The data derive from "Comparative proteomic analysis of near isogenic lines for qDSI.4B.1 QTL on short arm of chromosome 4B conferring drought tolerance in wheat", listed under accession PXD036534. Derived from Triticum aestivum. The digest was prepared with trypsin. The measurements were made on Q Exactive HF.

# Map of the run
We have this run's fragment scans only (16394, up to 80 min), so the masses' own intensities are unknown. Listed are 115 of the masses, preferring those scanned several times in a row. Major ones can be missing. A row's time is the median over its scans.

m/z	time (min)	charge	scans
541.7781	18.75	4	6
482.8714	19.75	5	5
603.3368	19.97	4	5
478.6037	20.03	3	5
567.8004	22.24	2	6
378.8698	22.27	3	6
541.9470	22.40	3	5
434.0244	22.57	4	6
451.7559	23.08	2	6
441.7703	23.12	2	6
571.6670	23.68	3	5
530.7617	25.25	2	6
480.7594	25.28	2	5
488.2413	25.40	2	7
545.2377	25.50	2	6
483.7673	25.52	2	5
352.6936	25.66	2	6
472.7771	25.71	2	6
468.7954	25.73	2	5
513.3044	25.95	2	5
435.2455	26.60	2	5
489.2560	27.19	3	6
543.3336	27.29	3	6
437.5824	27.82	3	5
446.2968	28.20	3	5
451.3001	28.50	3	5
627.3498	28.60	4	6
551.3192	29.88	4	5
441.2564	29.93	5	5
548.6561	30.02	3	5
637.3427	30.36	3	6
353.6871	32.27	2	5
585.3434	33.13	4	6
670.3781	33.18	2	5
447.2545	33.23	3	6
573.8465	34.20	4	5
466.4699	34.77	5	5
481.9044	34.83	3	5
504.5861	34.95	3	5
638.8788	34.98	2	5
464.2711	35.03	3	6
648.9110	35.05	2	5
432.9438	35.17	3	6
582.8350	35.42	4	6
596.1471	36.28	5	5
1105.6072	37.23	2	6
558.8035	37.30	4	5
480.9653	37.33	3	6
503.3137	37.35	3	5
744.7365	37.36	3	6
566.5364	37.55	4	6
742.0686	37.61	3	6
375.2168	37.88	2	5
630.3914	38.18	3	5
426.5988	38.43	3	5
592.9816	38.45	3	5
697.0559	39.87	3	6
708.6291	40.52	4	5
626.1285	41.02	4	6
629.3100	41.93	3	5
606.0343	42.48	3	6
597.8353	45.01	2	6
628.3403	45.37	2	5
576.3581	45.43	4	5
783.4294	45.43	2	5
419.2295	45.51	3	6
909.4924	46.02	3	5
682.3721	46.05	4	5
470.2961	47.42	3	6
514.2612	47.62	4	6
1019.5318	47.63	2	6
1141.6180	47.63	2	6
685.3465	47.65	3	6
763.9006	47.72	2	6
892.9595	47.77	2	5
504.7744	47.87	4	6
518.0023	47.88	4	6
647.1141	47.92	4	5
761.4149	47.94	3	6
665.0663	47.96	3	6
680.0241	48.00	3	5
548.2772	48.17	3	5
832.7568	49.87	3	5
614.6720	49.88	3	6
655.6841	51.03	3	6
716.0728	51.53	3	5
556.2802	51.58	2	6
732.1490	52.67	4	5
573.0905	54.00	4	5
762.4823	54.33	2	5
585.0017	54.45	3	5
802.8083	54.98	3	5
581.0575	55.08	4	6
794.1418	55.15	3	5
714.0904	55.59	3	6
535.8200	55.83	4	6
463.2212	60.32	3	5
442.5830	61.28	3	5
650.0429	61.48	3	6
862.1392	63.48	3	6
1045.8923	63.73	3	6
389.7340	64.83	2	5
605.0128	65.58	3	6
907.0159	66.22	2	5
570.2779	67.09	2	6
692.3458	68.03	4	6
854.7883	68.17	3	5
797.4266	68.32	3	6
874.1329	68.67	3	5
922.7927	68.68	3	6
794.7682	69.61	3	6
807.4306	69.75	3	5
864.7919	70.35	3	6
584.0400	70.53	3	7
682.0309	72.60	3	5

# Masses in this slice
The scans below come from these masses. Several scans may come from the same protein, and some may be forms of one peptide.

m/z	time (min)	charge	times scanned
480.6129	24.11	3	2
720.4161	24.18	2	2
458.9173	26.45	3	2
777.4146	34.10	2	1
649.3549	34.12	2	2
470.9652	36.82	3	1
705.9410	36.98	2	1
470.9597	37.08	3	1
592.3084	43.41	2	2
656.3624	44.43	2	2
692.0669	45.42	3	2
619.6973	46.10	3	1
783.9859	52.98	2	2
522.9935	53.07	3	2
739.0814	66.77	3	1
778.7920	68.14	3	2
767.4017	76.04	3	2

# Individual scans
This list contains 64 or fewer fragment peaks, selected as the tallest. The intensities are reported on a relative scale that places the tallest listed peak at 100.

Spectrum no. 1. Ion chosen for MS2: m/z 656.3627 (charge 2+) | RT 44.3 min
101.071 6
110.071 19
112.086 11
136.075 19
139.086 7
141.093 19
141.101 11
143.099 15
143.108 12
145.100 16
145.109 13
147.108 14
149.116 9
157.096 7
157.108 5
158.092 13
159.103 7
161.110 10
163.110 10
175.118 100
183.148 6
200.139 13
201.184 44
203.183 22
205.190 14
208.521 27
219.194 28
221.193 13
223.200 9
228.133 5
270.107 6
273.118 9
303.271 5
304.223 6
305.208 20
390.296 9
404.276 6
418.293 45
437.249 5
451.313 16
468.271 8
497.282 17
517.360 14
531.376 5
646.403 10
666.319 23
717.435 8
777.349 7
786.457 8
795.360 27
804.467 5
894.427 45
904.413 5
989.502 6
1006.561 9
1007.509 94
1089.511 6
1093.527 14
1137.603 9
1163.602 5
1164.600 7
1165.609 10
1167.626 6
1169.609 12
Top hit: (itraq8)-LVEASFADR
Confidence: 99%
Peak assignments: 112.086 is immonium R-NH3 | 157.108 is y1-H2O | 158.092 is y1-NH3 | 175.118 is y1 | 273.118 is y2-NH3 | 305.208 is cleaved tag | 390.296 is a1 | 418.293 is b1 | 517.360 is b2 | 646.403 is b3 | 666.319 is y6 | 717.435 is b4 | 777.349 is y7-H2O | 786.457 is b5-H2O | 795.360 is y7 | 804.467 is b5 | 894.427 is y8 | 1137.603 is b8

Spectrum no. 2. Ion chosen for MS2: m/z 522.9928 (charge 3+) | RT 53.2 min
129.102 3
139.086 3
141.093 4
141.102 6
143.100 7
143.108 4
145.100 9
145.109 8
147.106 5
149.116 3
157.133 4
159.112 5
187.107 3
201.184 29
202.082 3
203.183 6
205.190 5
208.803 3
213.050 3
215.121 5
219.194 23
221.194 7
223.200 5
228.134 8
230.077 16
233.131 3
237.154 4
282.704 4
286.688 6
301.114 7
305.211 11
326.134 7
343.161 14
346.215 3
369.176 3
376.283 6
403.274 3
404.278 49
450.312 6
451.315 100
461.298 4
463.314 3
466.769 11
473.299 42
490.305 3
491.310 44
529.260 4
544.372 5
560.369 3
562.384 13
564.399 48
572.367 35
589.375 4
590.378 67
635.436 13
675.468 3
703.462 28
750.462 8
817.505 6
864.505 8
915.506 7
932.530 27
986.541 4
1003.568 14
Top hit: (itraq8)-VSVLNDALK(itraq8)
Confidence: 99%
Peak assignments: 159.112 is SV-CO internal | 187.107 is SV internal | 202.082 is ND-CO internal | 228.134 is LN internal | 230.077 is ND internal | 282.704 is y2++ | 301.114 is NDA internal | 305.211 is cleaved tag | 343.161 is LND internal | 376.283 is a1 | 404.278 is b1 | 451.315 is y1 | 463.314 is a2 | 473.299 is b2-H2O | 491.310 is b2 | 562.384 is a3 | 564.399 is y2 | 572.367 is b3-H2O | 590.378 is b3 | 635.436 is y3 | 675.468 is a4 | 703.462 is b4 | 750.462 is y4 | 817.505 is b5 | 864.505 is y5 | 915.506 is b6-NH3 | 932.530 is b6 | 986.541 is b7-NH3 | 1003.568 is b7

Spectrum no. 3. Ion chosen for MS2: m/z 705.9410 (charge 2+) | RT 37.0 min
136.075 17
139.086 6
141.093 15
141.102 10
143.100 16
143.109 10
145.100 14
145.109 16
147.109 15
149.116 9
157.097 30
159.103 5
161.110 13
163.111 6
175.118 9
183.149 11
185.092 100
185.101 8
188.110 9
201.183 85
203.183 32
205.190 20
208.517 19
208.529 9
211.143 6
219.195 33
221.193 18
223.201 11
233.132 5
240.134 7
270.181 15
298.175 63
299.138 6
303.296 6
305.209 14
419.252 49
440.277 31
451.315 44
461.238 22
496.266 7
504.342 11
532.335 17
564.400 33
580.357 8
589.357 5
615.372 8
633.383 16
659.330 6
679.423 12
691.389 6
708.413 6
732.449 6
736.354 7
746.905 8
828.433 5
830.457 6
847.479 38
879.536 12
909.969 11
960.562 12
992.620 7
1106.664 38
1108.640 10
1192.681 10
Top hit: (itraq8)-NLTVDIK(itraq8)
Confidence: 98%
Peak assignments: 305.209 is cleaved tag | 419.252 is b1 | 440.277 is y5++ | 451.315 is y1 | 504.342 is a2 | 532.335 is b2 | 564.400 is y2 | 615.372 is b3-H2O | 633.383 is b3 | 679.423 is y3 | 732.449 is b4 | 830.457 is b5-NH3 | 847.479 is b5 | 879.536 is y5 | 960.562 is b6 | 992.620 is y6

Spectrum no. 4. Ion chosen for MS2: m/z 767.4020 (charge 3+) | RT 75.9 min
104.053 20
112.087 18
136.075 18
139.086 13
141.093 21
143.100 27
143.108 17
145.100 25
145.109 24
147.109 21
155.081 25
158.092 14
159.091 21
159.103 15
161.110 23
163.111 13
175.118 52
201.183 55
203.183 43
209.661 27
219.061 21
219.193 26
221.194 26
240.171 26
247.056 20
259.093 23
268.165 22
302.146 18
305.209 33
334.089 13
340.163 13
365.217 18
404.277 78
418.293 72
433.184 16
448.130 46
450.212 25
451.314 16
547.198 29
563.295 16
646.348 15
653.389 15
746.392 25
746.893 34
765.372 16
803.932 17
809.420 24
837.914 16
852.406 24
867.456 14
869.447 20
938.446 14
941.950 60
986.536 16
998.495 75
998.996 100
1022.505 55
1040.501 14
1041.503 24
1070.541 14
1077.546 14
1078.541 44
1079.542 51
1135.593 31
Top hit: (itraq8)-LC(mmts)LEAERLGLSAMIMGSR
Confidence: 99%
Peak assignments: 104.053 is immonium M | 112.087 is immonium R-NH3 | 158.092 is y1-NH3 | 175.118 is y1 | 302.146 is y3-NH3 | 305.209 is cleaved tag | 418.293 is b1 | 433.184 is y4-NH3 | 450.212 is y4 | 563.295 is y5 | 646.348 is y12++ | 746.392 is y14++ | 746.893 is y14++ isotope | 765.372 is y7 | 803.932 is b12++ | 809.420 is b4 | 852.406 is y8 | 867.456 is y16++ | 869.447 is b13++ | 941.950 is y17++ | 1022.505 is y10 | 1135.593 is y11

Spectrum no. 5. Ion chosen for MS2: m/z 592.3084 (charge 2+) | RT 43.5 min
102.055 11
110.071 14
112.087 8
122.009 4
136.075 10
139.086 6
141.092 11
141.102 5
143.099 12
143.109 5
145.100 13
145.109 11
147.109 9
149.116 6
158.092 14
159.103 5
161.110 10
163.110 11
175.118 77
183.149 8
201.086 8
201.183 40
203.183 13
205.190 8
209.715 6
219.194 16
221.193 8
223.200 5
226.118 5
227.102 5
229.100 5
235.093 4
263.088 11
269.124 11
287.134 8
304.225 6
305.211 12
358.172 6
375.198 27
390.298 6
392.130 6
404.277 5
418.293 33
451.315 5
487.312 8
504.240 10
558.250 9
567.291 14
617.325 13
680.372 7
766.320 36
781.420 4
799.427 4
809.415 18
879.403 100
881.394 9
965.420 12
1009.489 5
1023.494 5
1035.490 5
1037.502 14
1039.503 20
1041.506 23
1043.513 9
Against scan 4, the neutral mass is about 1116.58 Da lighter. The peaks in common include scan 4's b1, b4 and y1.
Top hit: (itraq8)-LC(mmts)LEAER
Confidence: 99%
Peak assignments: 102.055 is immonium E | 112.087 is immonium R-NH3 | 158.092 is y1-NH3 | 175.118 is y1 | 287.134 is y2-NH3 | 305.211 is cleaved tag | 358.172 is y3-NH3 | 375.198 is y3 | 390.298 is a1 | 392.130 is C(mmts)LE internal | 418.293 is b1 | 504.240 is y4 | 567.291 is b2 | 617.325 is y5 | 680.372 is b3 | 766.320 is y6 | 781.420 is a4 | 809.415 is b4 | 1009.489 is b6

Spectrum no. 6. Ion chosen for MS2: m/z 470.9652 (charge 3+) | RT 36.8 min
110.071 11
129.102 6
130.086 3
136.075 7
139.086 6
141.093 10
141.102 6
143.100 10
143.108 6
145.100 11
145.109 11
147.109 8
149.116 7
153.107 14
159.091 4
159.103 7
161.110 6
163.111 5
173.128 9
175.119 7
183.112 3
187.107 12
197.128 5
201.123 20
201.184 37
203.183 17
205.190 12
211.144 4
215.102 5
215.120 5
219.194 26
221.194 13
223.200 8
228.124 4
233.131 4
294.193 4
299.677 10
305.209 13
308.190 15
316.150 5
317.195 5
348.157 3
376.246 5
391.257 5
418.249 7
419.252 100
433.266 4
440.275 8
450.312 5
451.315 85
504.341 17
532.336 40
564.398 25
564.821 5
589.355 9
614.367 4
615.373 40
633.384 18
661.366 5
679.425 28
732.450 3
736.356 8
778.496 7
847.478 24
The same neutral mass as scan 3, at another charge and at about the same time. The peaks in common include that scan's b2, b3, b4, b5, y1, y2, y3 and y5++.
Top hit: (itraq8)-NLTVDIK(itraq8)
Confidence: 99%
Peak assignments: 173.128 is TV-CO internal | 183.112 is TV-H2O internal | 187.107 is VD-CO internal | 201.123 is TV internal | 215.102 is VD internal | 305.209 is cleaved tag | 316.150 is TVD internal | 391.257 is a1 | 419.252 is b1 | 440.275 is y5++ | 451.315 is y1 | 504.341 is a2 | 532.336 is b2 | 564.398 is y2 | 615.373 is b3-H2O | 633.384 is b3 | 679.425 is y3 | 732.450 is b4 | 778.496 is y4 | 847.478 is b5

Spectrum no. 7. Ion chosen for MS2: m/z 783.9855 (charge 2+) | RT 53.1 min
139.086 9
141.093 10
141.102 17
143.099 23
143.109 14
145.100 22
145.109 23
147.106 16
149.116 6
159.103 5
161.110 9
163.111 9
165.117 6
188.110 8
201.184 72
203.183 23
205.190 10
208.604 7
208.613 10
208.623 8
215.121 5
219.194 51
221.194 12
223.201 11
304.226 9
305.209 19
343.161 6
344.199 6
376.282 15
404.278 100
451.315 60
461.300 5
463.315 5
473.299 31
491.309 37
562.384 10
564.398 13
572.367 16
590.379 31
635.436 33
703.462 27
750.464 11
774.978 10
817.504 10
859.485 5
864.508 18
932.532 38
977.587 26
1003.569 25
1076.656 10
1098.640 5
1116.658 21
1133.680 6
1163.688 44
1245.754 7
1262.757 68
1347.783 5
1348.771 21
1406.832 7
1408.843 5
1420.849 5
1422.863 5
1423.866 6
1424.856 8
The same neutral mass as scan 2, at another charge and at about the same time. The peaks in common include that scan's b5, b6, b7, y1, y2, y3, y4 and y5.
Top hit: (itraq8)-VSVLNDALK(itraq8)
Confidence: 99%
Peak assignments: 305.209 is cleaved tag | 343.161 is LND internal | 376.282 is a1 | 404.278 is b1 | 451.315 is y1 | 463.315 is a2 | 473.299 is b2-H2O | 491.309 is b2 | 562.384 is a3 | 564.398 is y2 | 572.367 is b3-H2O | 590.379 is b3 | 635.436 is y3 | 703.462 is b4 | 750.464 is y4 | 774.978 is p-H2O++ | 817.504 is b5 | 864.508 is y5 | 932.532 is b6 | 977.587 is y6 | 1003.569 is b7 | 1076.656 is y7 | 1098.640 is b8-H2O | 1116.658 is b8 | 1163.688 is y8

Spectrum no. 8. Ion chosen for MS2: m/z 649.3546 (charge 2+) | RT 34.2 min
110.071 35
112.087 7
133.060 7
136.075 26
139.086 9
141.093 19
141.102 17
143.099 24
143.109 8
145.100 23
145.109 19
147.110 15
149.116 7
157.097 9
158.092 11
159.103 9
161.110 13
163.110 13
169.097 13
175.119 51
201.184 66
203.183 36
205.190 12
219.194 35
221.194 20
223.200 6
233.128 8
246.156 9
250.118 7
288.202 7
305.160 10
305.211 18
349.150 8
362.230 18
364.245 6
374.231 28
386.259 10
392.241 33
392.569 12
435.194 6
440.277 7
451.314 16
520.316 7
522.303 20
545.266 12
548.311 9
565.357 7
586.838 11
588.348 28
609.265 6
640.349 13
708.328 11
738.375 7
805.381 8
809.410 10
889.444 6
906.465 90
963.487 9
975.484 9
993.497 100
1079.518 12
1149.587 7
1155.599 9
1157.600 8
Top hit: (itraq8)-SPASESLFR
Confidence: 99%
Peak assignments: 112.087 is immonium R-NH3 | 158.092 is y1-NH3 | 175.119 is y1 | 305.160 is y2-NH3 | 305.211 is cleaved tag | 364.245 is a1 | 392.241 is b1 | 522.303 is y4 | 640.349 is p-H2O++ | 738.375 is y6 | 809.410 is y7 | 889.444 is y8-NH3 | 906.465 is y8

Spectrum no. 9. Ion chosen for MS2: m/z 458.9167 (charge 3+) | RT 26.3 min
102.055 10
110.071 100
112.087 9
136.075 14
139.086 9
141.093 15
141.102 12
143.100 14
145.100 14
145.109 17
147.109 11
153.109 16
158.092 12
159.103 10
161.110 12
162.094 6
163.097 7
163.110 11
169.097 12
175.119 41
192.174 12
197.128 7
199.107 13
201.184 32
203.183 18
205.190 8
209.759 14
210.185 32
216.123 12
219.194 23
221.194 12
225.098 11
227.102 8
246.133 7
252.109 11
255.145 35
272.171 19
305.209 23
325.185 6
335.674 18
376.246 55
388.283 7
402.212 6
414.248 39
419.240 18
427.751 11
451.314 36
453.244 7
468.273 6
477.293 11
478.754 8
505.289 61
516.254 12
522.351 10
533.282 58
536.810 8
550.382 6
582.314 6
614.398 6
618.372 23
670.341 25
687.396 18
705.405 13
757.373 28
Top hit: (itraq8)-AELSHNFPR
Confidence: 99%
Peak assignments: 102.055 is immonium E | 110.071 is immonium H | 112.087 is immonium R-NH3 | 158.092 is y1-NH3 | 175.119 is y1 | 225.098 is SH internal | 252.109 is HN internal | 255.145 is y2-NH3 | 272.171 is y2 | 335.674 is y5++ | 376.246 is b1 | 402.212 is y3-NH3 | 419.240 is y3 | 453.244 is p-NH3+++ | 477.293 is a2 | 478.754 is b6++ | 505.289 is b2 | 516.254 is y4-NH3 | 533.282 is y4 | 618.372 is b3 | 670.341 is y5 | 687.396 is b4-H2O | 705.405 is b4 | 757.373 is y6

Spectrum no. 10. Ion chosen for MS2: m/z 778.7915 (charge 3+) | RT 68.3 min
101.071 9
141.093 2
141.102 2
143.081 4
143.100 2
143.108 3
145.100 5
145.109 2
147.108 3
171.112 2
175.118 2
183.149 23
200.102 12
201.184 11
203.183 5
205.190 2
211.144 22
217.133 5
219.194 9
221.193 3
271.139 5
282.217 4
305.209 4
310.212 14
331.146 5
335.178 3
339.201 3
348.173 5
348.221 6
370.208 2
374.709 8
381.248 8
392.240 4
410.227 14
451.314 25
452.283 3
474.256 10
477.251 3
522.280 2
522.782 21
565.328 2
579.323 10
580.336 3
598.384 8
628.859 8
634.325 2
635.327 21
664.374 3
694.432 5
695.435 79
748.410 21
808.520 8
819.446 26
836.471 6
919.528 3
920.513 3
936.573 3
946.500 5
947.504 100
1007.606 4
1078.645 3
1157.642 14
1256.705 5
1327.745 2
Top hit: (itraq8)-SQDLAQPLVAAQIPFK(itraq8)
Confidence: 99%
Peak assignments: 101.071 is immonium Q | 143.081 is AA internal | 171.112 is VA internal | 183.149 is PL-CO internal | 200.102 is AQ internal | 211.144 is PL internal | 271.139 is AAQ internal | 305.209 is cleaved tag | 310.212 is PLV internal | 339.201 is QPL internal | 348.221 is y3++ | 370.208 is VAAQ internal | 381.248 is PLVA internal | 392.240 is b1 | 451.314 is y1 | 452.283 is PLVAA internal | 598.384 is y2 | 635.327 is b3 | 694.432 is y10++ | 695.435 is y3 | 748.410 is b4 | 808.520 is y4 | 819.446 is b5 | 936.573 is y5 | 947.504 is b6 | 1007.606 is y6 | 1078.645 is y7 | 1157.642 is b8 | 1256.705 is b9 | 1327.745 is b10

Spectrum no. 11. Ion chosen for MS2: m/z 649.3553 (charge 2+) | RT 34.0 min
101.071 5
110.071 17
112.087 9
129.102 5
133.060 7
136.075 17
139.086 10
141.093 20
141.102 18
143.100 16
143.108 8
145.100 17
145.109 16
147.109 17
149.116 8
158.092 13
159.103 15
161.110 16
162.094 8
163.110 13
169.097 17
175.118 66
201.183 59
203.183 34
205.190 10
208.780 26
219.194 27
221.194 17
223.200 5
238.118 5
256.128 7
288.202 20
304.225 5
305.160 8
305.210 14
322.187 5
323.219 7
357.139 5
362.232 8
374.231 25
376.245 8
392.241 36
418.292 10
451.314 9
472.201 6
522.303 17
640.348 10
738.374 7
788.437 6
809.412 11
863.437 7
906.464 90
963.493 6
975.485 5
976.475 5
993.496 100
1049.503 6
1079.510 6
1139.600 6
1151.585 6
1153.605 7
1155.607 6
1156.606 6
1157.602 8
The same precursor as scan 8 and at about the same time. The peaks in common include scan 8's b1, y1, y4, y6, y7 and y8.
Top hit: (itraq8)-SPASESLFR
Confidence: 99%
Peak assignments: 112.087 is immonium R-NH3 | 158.092 is y1-NH3 | 175.118 is y1 | 238.118 is PAS-H2O internal | 256.128 is PAS internal | 305.160 is y2-NH3 | 305.210 is cleaved tag | 322.187 is y2 | 392.241 is b1 | 472.201 is PASES internal | 522.303 is y4 | 640.348 is p-H2O++ | 738.374 is y6 | 809.412 is y7 | 863.437 is b6 | 906.464 is y8

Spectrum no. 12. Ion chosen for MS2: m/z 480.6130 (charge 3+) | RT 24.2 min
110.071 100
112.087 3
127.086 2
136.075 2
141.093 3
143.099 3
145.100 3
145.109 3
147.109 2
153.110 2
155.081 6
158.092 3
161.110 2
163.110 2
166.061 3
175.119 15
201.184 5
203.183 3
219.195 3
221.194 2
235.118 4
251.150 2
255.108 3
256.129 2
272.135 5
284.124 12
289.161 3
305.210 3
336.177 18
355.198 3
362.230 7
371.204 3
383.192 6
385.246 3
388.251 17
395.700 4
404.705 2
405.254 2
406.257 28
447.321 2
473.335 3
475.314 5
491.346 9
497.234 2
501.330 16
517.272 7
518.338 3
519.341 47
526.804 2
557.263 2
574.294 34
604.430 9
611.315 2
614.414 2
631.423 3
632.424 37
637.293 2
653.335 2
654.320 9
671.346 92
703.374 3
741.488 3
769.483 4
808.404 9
Top hit: (itraq8)-TIIHPGEVNR
Confidence: 99%
Peak assignments: 110.071 is immonium H | 112.087 is immonium R-NH3 | 127.086 is PG-CO internal | 155.081 is PG internal | 158.092 is y1-NH3 | 175.119 is y1 | 235.118 is HP internal | 251.150 is IH internal | 272.135 is y2-NH3 | 284.124 is PGE internal | 289.161 is y2 | 305.210 is cleaved tag | 336.177 is y6++ | 371.204 is y3-NH3 | 383.192 is PGEV internal | 385.246 is b4++ | 395.700 is y7-H2O++ | 404.705 is y7++ | 406.257 is b1 | 491.346 is a2 | 497.234 is PGEVN internal | 501.330 is b2-H2O | 517.272 is y4 | 519.341 is b2 | 526.804 is b7++ | 557.263 is y5-NH3 | 574.294 is y5 | 604.430 is a3 | 614.414 is b3-H2O | 632.424 is b3 | 653.335 is y6-H2O | 654.320 is y6-NH3 | 671.346 is y6 | 741.488 is a4 | 769.483 is b4 | 808.404 is y7

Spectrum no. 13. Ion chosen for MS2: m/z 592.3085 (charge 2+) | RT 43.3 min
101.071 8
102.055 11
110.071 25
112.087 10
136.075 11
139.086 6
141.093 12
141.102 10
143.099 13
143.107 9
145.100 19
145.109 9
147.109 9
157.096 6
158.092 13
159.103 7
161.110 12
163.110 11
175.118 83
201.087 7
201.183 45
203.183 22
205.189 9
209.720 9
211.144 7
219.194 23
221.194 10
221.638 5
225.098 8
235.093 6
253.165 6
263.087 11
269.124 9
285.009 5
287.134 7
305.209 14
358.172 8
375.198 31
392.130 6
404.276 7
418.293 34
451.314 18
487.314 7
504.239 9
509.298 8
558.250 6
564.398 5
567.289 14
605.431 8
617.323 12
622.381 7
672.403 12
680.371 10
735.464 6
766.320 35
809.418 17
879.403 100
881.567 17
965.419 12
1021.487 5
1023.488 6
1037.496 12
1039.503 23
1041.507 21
Same precursor as scan 5 and at about the same time. Recurring here: that scan's b2, b3, b4, y1, y3, y4, y5 and y6.
Top hit: (itraq8)-LC(mmts)LEAER
Confidence: 98%
Peak assignments: 102.055 is immonium E | 112.087 is immonium R-NH3 | 158.092 is y1-NH3 | 175.118 is y1 | 287.134 is y2-NH3 | 305.209 is cleaved tag | 358.172 is y3-NH3 | 375.198 is y3 | 392.130 is C(mmts)LE internal | 418.293 is b1 | 504.239 is y4 | 567.289 is b2 | 617.323 is y5 | 680.371 is b3 | 766.320 is y6 | 809.418 is b4

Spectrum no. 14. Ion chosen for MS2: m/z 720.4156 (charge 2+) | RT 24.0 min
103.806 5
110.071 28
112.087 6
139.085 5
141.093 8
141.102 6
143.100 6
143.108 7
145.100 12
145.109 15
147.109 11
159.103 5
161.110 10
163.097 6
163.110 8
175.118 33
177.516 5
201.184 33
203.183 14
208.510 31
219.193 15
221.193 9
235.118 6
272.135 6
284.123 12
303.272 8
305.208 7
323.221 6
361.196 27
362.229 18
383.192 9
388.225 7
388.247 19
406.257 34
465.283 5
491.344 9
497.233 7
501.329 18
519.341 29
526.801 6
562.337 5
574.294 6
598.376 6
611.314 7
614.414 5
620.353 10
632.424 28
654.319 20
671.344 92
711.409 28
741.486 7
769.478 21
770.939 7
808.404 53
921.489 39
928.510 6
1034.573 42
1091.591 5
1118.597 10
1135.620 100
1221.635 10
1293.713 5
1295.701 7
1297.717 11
The same neutral mass as scan 12, at another charge and at about the same time. The peaks in common include scan 12's b2, b3, b4, b7++, y1, y5, y6 and y7.
Top hit: (itraq8)-TIIHPGEVNR
Confidence: 99%
Peak assignments: 110.071 is immonium H | 112.087 is immonium R-NH3 | 175.118 is y1 | 235.118 is HP internal | 272.135 is y2-NH3 | 284.123 is PGE internal | 383.192 is PGEV internal | 388.225 is y3 | 406.257 is b1 | 491.344 is a2 | 497.233 is PGEVN internal | 501.329 is b2-H2O | 519.341 is b2 | 526.801 is b7++ | 574.294 is y5 | 614.414 is b3-H2O | 632.424 is b3 | 654.319 is y6-NH3 | 671.344 is y6 | 711.409 is p-H2O++ | 741.486 is a4 | 769.478 is b4 | 808.404 is y7 | 921.489 is y8 | 1034.573 is y9

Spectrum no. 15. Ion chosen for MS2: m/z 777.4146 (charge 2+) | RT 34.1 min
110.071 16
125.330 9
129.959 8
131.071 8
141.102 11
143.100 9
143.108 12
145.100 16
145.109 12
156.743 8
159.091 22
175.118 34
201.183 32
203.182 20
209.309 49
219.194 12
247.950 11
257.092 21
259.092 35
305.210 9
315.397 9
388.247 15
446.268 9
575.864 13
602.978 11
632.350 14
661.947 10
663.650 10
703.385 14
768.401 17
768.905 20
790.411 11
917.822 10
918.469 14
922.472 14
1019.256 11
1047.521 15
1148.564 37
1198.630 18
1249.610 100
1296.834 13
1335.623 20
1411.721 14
Top hit: (itraq8)-TTEQSAWALSR
Confidence: 99%
Peak assignments: 159.091 is immonium W | 175.118 is y1 | 305.210 is cleaved tag | 446.268 is y4 | 632.350 is y5 | 703.385 is y6 | 768.401 is p-H2O++ | 768.905 is p-NH3++ | 790.411 is y7 | 918.469 is y8 | 922.472 is b6 | 1047.521 is y9 | 1148.564 is y10

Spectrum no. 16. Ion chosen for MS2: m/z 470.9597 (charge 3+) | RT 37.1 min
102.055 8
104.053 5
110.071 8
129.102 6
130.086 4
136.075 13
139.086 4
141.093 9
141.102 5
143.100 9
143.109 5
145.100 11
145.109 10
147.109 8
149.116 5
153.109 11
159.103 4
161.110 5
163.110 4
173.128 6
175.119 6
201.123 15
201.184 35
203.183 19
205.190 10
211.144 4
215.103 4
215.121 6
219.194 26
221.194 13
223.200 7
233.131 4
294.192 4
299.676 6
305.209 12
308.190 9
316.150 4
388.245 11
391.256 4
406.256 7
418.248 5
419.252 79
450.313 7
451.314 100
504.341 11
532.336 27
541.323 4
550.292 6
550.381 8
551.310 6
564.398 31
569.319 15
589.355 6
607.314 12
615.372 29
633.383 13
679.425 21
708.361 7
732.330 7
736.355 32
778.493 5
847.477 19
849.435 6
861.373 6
Same neutral mass as scan 3, at another charge and at about the same time. The peaks in common include that scan's b1, b2, b3, b5, y1, y2 and y3.
Top hit: (itraq8)-NLTVDIK(itraq8)
Confidence: 90%
Peak assignments: 173.128 is TV-CO internal | 201.123 is TV internal | 215.103 is VD internal | 305.209 is cleaved tag | 316.150 is TVD internal | 391.256 is a1 | 419.252 is b1 | 451.314 is y1 | 504.341 is a2 | 532.336 is b2 | 564.398 is y2 | 615.372 is b3-H2O | 633.383 is b3 | 679.425 is y3 | 778.493 is y4 | 847.477 is b5

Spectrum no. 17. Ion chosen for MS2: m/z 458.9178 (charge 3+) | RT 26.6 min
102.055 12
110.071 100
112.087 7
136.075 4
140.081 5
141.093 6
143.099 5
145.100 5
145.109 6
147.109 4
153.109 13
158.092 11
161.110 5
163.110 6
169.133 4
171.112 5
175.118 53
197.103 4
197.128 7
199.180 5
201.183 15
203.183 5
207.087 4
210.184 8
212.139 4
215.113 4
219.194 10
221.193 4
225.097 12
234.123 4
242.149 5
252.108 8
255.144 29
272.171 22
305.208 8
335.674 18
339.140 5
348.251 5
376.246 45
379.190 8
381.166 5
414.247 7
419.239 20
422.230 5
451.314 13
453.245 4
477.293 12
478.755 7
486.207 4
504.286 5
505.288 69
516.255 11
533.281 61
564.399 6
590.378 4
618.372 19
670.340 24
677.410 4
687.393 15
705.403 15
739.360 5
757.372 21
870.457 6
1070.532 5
The same precursor as scan 9 and at about the same time. Shared peaks include that scan's b6++, y1, y2, y3, y4, y5, y5++ and y6.
Top hit: (itraq8)-AELSHNFPR
Confidence: 99%
Peak assignments: 102.055 is immonium E | 110.071 is immonium H | 112.087 is immonium R-NH3 | 158.092 is y1-NH3 | 175.118 is y1 | 197.103 is SH-CO internal | 207.087 is SH-H2O internal | 225.097 is SH internal | 252.108 is HN internal | 255.144 is y2-NH3 | 272.171 is y2 | 335.674 is y5++ | 339.140 is SHN internal | 348.251 is a1 | 376.246 is b1 | 379.190 is y6++ | 419.239 is y3 | 453.245 is p-NH3+++ | 477.293 is a2 | 478.755 is b6++ | 486.207 is SHNF internal | 505.288 is b2 | 516.255 is y4-NH3 | 533.281 is y4 | 590.378 is a3 | 618.372 is b3 | 670.340 is y5 | 677.410 is a4 | 687.393 is b4-H2O | 705.403 is b4 | 739.360 is y6-H2O | 757.372 is y6 | 870.457 is y7

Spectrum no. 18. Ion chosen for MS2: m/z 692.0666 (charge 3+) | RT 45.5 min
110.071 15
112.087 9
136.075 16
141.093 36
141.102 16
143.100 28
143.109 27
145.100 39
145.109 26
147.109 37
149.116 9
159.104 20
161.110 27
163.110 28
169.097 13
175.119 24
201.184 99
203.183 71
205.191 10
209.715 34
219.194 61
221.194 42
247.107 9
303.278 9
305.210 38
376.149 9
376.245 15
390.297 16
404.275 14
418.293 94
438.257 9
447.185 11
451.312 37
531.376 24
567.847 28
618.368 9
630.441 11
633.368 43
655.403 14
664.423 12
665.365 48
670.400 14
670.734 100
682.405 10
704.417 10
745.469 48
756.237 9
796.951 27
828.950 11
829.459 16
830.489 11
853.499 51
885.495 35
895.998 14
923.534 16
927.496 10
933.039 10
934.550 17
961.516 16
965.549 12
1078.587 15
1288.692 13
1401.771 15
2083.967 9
Top hit: unassigned

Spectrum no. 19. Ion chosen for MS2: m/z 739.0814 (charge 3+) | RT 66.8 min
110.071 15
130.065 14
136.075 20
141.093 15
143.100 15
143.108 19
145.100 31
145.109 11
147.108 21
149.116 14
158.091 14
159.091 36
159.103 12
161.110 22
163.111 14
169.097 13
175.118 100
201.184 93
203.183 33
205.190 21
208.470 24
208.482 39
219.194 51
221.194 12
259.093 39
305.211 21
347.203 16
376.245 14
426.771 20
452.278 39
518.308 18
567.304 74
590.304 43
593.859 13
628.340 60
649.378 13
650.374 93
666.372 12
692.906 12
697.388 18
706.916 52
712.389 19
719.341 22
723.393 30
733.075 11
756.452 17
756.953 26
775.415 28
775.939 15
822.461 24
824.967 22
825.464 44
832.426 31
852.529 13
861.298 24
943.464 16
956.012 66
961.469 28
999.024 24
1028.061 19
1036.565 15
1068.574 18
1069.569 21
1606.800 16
Top hit: (itraq8)-FDVGVK(itraq8)EIEGWTAR
Confidence: 99%
Peak assignments: 158.091 is y1-NH3 | 159.091 is immonium W | 175.118 is y1 | 305.211 is cleaved tag | 347.203 is y3 | 452.278 is b1 | 567.304 is b2 | 590.304 is y5 | 666.372 is b3 | 697.388 is y9++ | 719.341 is y6 | 723.393 is b4 | 733.075 is p-H2O+++ | 822.461 is b5 | 824.967 is y12++ | 832.426 is y7 | 943.464 is y8-H2O | 961.469 is y8

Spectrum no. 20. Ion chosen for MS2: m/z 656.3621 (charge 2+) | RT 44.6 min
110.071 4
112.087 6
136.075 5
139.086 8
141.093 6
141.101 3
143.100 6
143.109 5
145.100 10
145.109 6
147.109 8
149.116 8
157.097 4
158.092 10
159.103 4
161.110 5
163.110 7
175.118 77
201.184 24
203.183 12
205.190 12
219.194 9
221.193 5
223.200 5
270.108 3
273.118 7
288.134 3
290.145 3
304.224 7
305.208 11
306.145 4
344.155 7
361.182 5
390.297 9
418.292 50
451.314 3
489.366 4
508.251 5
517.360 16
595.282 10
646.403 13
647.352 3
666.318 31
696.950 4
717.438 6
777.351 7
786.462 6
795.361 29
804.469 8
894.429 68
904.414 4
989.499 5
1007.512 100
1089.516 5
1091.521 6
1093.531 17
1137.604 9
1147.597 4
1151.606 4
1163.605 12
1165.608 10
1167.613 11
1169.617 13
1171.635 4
Same precursor as scan 1 and at about the same time. Shared peaks include that scan's b3, b4, b5, b8, y1, y6, y7 and y8.
Top hit: (itraq8)-LVEASFADR
Confidence: 99%
Peak assignments: 112.087 is immonium R-NH3 | 158.092 is y1-NH3 | 175.118 is y1 | 273.118 is y2-NH3 | 288.134 is ASF-H2O internal | 290.145 is y2 | 306.145 is ASF internal | 344.155 is y3-NH3 | 361.182 is y3 | 390.297 is a1 | 418.292 is b1 | 489.366 is a2 | 508.251 is y4 | 517.360 is b2 | 595.282 is y5 | 646.403 is b3 | 647.352 is p-H2O++ | 666.318 is y6 | 717.438 is b4 | 777.351 is y7-H2O | 786.462 is b5-H2O | 795.361 is y7 | 804.469 is b5 | 894.429 is y8 | 1137.604 is b8

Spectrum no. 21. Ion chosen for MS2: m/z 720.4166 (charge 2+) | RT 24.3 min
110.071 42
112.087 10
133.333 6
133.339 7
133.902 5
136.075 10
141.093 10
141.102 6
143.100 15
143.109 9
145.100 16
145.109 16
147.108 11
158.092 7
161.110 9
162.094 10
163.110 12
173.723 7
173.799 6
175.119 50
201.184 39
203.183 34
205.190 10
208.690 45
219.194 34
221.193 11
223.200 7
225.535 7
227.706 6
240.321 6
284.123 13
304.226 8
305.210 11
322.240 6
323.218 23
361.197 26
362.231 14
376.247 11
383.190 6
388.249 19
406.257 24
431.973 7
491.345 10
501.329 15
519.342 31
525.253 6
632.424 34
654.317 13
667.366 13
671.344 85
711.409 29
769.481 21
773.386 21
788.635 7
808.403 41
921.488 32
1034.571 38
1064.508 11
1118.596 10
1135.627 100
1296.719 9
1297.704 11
The same neutral mass as scan 12, in a different charge state and at about the same time. Recurring here: that scan's b1, b2, b3, b4, y1, y6 and y7.
Top hit: (itraq8)-TIIHPGEVNR
Confidence: 98%
Peak assignments: 110.071 is immonium H | 112.087 is immonium R-NH3 | 158.092 is y1-NH3 | 175.119 is y1 | 284.123 is PGE internal | 305.210 is cleaved tag | 383.190 is PGEV internal | 406.257 is b1 | 491.345 is a2 | 501.329 is b2-H2O | 519.342 is b2 | 632.424 is b3 | 654.317 is y6-NH3 | 671.344 is y6 | 711.409 is p-H2O++ | 769.481 is b4 | 808.403 is y7 | 921.488 is y8 | 1034.571 is y9

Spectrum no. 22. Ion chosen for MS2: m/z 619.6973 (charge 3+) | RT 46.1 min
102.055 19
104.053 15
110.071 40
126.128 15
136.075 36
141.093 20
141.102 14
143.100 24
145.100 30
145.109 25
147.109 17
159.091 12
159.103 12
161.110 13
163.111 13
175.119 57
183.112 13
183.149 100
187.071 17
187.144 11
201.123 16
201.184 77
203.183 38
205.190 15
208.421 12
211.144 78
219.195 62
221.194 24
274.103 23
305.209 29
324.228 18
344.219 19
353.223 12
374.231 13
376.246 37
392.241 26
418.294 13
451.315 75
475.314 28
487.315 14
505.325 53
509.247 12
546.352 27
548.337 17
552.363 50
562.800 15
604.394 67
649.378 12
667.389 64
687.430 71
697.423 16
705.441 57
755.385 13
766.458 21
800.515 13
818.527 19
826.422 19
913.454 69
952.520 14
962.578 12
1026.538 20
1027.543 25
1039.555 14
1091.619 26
Top hit: (itraq8)-SLVTISGEVDTK(itraq8)
Confidence: 99%
Peak assignments: 102.055 is immonium E | 274.103 is SGE internal | 305.209 is cleaved tag | 392.241 is b1 | 451.315 is y1 | 487.315 is b2-H2O | 505.325 is b2 | 552.363 is y2 | 604.394 is b3 | 649.378 is y3-H2O | 667.389 is y3 | 687.430 is b4-H2O | 705.441 is b4 | 766.458 is y4 | 800.515 is b5-H2O | 818.527 is b5 | 952.520 is y6 | 962.578 is b7 | 1039.555 is y7 | 1091.619 is b8

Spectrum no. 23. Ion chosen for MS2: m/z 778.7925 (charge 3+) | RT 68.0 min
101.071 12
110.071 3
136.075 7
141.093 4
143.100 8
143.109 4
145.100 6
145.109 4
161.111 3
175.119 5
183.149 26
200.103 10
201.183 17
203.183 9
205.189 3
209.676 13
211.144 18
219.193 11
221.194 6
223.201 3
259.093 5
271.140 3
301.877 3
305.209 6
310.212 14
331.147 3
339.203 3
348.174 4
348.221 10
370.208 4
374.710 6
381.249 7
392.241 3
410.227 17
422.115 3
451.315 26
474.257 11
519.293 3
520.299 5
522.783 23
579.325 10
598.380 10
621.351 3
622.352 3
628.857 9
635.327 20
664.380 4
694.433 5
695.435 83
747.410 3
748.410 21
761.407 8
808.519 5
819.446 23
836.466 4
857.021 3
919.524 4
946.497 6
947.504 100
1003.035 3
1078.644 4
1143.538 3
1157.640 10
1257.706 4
Same precursor as scan 10 and at about the same time. The peaks in common include that scan's b8, y1, y2, y3, y3++, y4, y7 and y10++.
Top hit: (itraq8)-SQDLAQPLVAAQIPFK(itraq8)
Confidence: 99%
Peak assignments: 101.071 is immonium Q | 183.149 is PL-CO internal | 200.103 is AQ internal | 211.144 is PL internal | 271.140 is AAQ internal | 305.209 is cleaved tag | 310.212 is PLV internal | 339.203 is QPL internal | 348.221 is y3++ | 370.208 is VAAQ internal | 381.249 is PLVA internal | 392.241 is b1 | 451.315 is y1 | 520.299 is b2 | 598.380 is y2 | 635.327 is b3 | 694.433 is y10++ | 695.435 is y3 | 748.410 is b4 | 808.519 is y4 | 819.446 is b5 | 947.504 is b6 | 1078.644 is y7 | 1157.640 is b8

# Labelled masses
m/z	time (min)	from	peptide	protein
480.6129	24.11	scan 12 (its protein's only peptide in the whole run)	(itraq8)-TIIHPGEVNR	Histone-binding protein RBBP4-like N-terminal domain-containing protein (A0A3B6EH94) (rests on one peptide)
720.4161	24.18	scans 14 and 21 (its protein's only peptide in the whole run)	(itraq8)-TIIHPGEVNR	Histone-binding protein RBBP4-like N-terminal domain-containing protein (A0A3B6EH94) (rests on one peptide)
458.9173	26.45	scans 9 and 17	(itraq8)-AELSHNFPR	Uncharacterized protein (W5CRU6)
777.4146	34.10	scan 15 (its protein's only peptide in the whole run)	(itraq8)-TTEQSAWALSR	SNARE-interacting protein KEULE (A0A3B6QDZ1) (rests on one peptide)
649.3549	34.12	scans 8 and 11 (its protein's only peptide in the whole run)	(itraq8)-SPASESLFR	Dipeptidylpeptidase IV N-terminal domain-containing protein (A0A3B6LW93) (rests on one peptide)
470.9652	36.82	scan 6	(itraq8)-NLTVDIK(itraq8)	Uncharacterized protein (W5CRU6)
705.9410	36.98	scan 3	(itraq8)-NLTVDIK(itraq8)	Uncharacterized protein (W5CRU6)
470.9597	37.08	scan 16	(itraq8)-NLTVDIK(itraq8)	Uncharacterized protein (W5CRU6)
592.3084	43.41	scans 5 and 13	(itraq8)-LC(mmts)LEAER	UspA domain-containing protein (A0A077RV05)
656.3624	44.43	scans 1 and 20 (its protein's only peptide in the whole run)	(itraq8)-LVEASFADR	acetylornithine transaminase (A0A3B5ZQX2) (rests on one peptide)
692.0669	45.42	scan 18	not assigned	-
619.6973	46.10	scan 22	(itraq8)-SLVTISGEVDTK(itraq8)	Uncharacterized protein (W5CRU6)
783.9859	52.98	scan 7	(itraq8)-VSVLNDALK(itraq8)	Small ribosomal subunit protein uS8c (E2F3W4)
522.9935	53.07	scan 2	(itraq8)-VSVLNDALK(itraq8)	Small ribosomal subunit protein uS8c (E2F3W4)
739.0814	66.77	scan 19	(itraq8)-FDVGVK(itraq8)EIEGWTAR	Small ribosomal subunit protein uS8c (E2F3W4)
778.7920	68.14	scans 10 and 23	(itraq8)-SQDLAQPLVAAQIPFK(itraq8)	UspA domain-containing protein (A0A077RV05)
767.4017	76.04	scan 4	(itraq8)-LC(mmts)LEAERLGLSAMIMGSR	UspA domain-containing protein (A0A077RV05)

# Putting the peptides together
- Scans 2, 7 and 19: 2 peptides of Small ribosomal subunit protein uS8c (LOC123079681, E2F3W4). These scans cover residues 4-12 and 79-92 of its 130 residues.
- Scans 3, 6, 9, 16, 17 and 22: 3 peptides of Uncharacterized protein (LOC123070016, W5CRU6). These scans cover residues 62-68, 199-207 and 248-259 of its 275 residues.
- Scans 4, 5, 10, 13 and 23: 3 peptides of UspA domain-containing protein (TRAES_3BF086500010CFD_c1, A0A077RV05). These scans cover residues 148-163 and 176-193 of its 278 residues.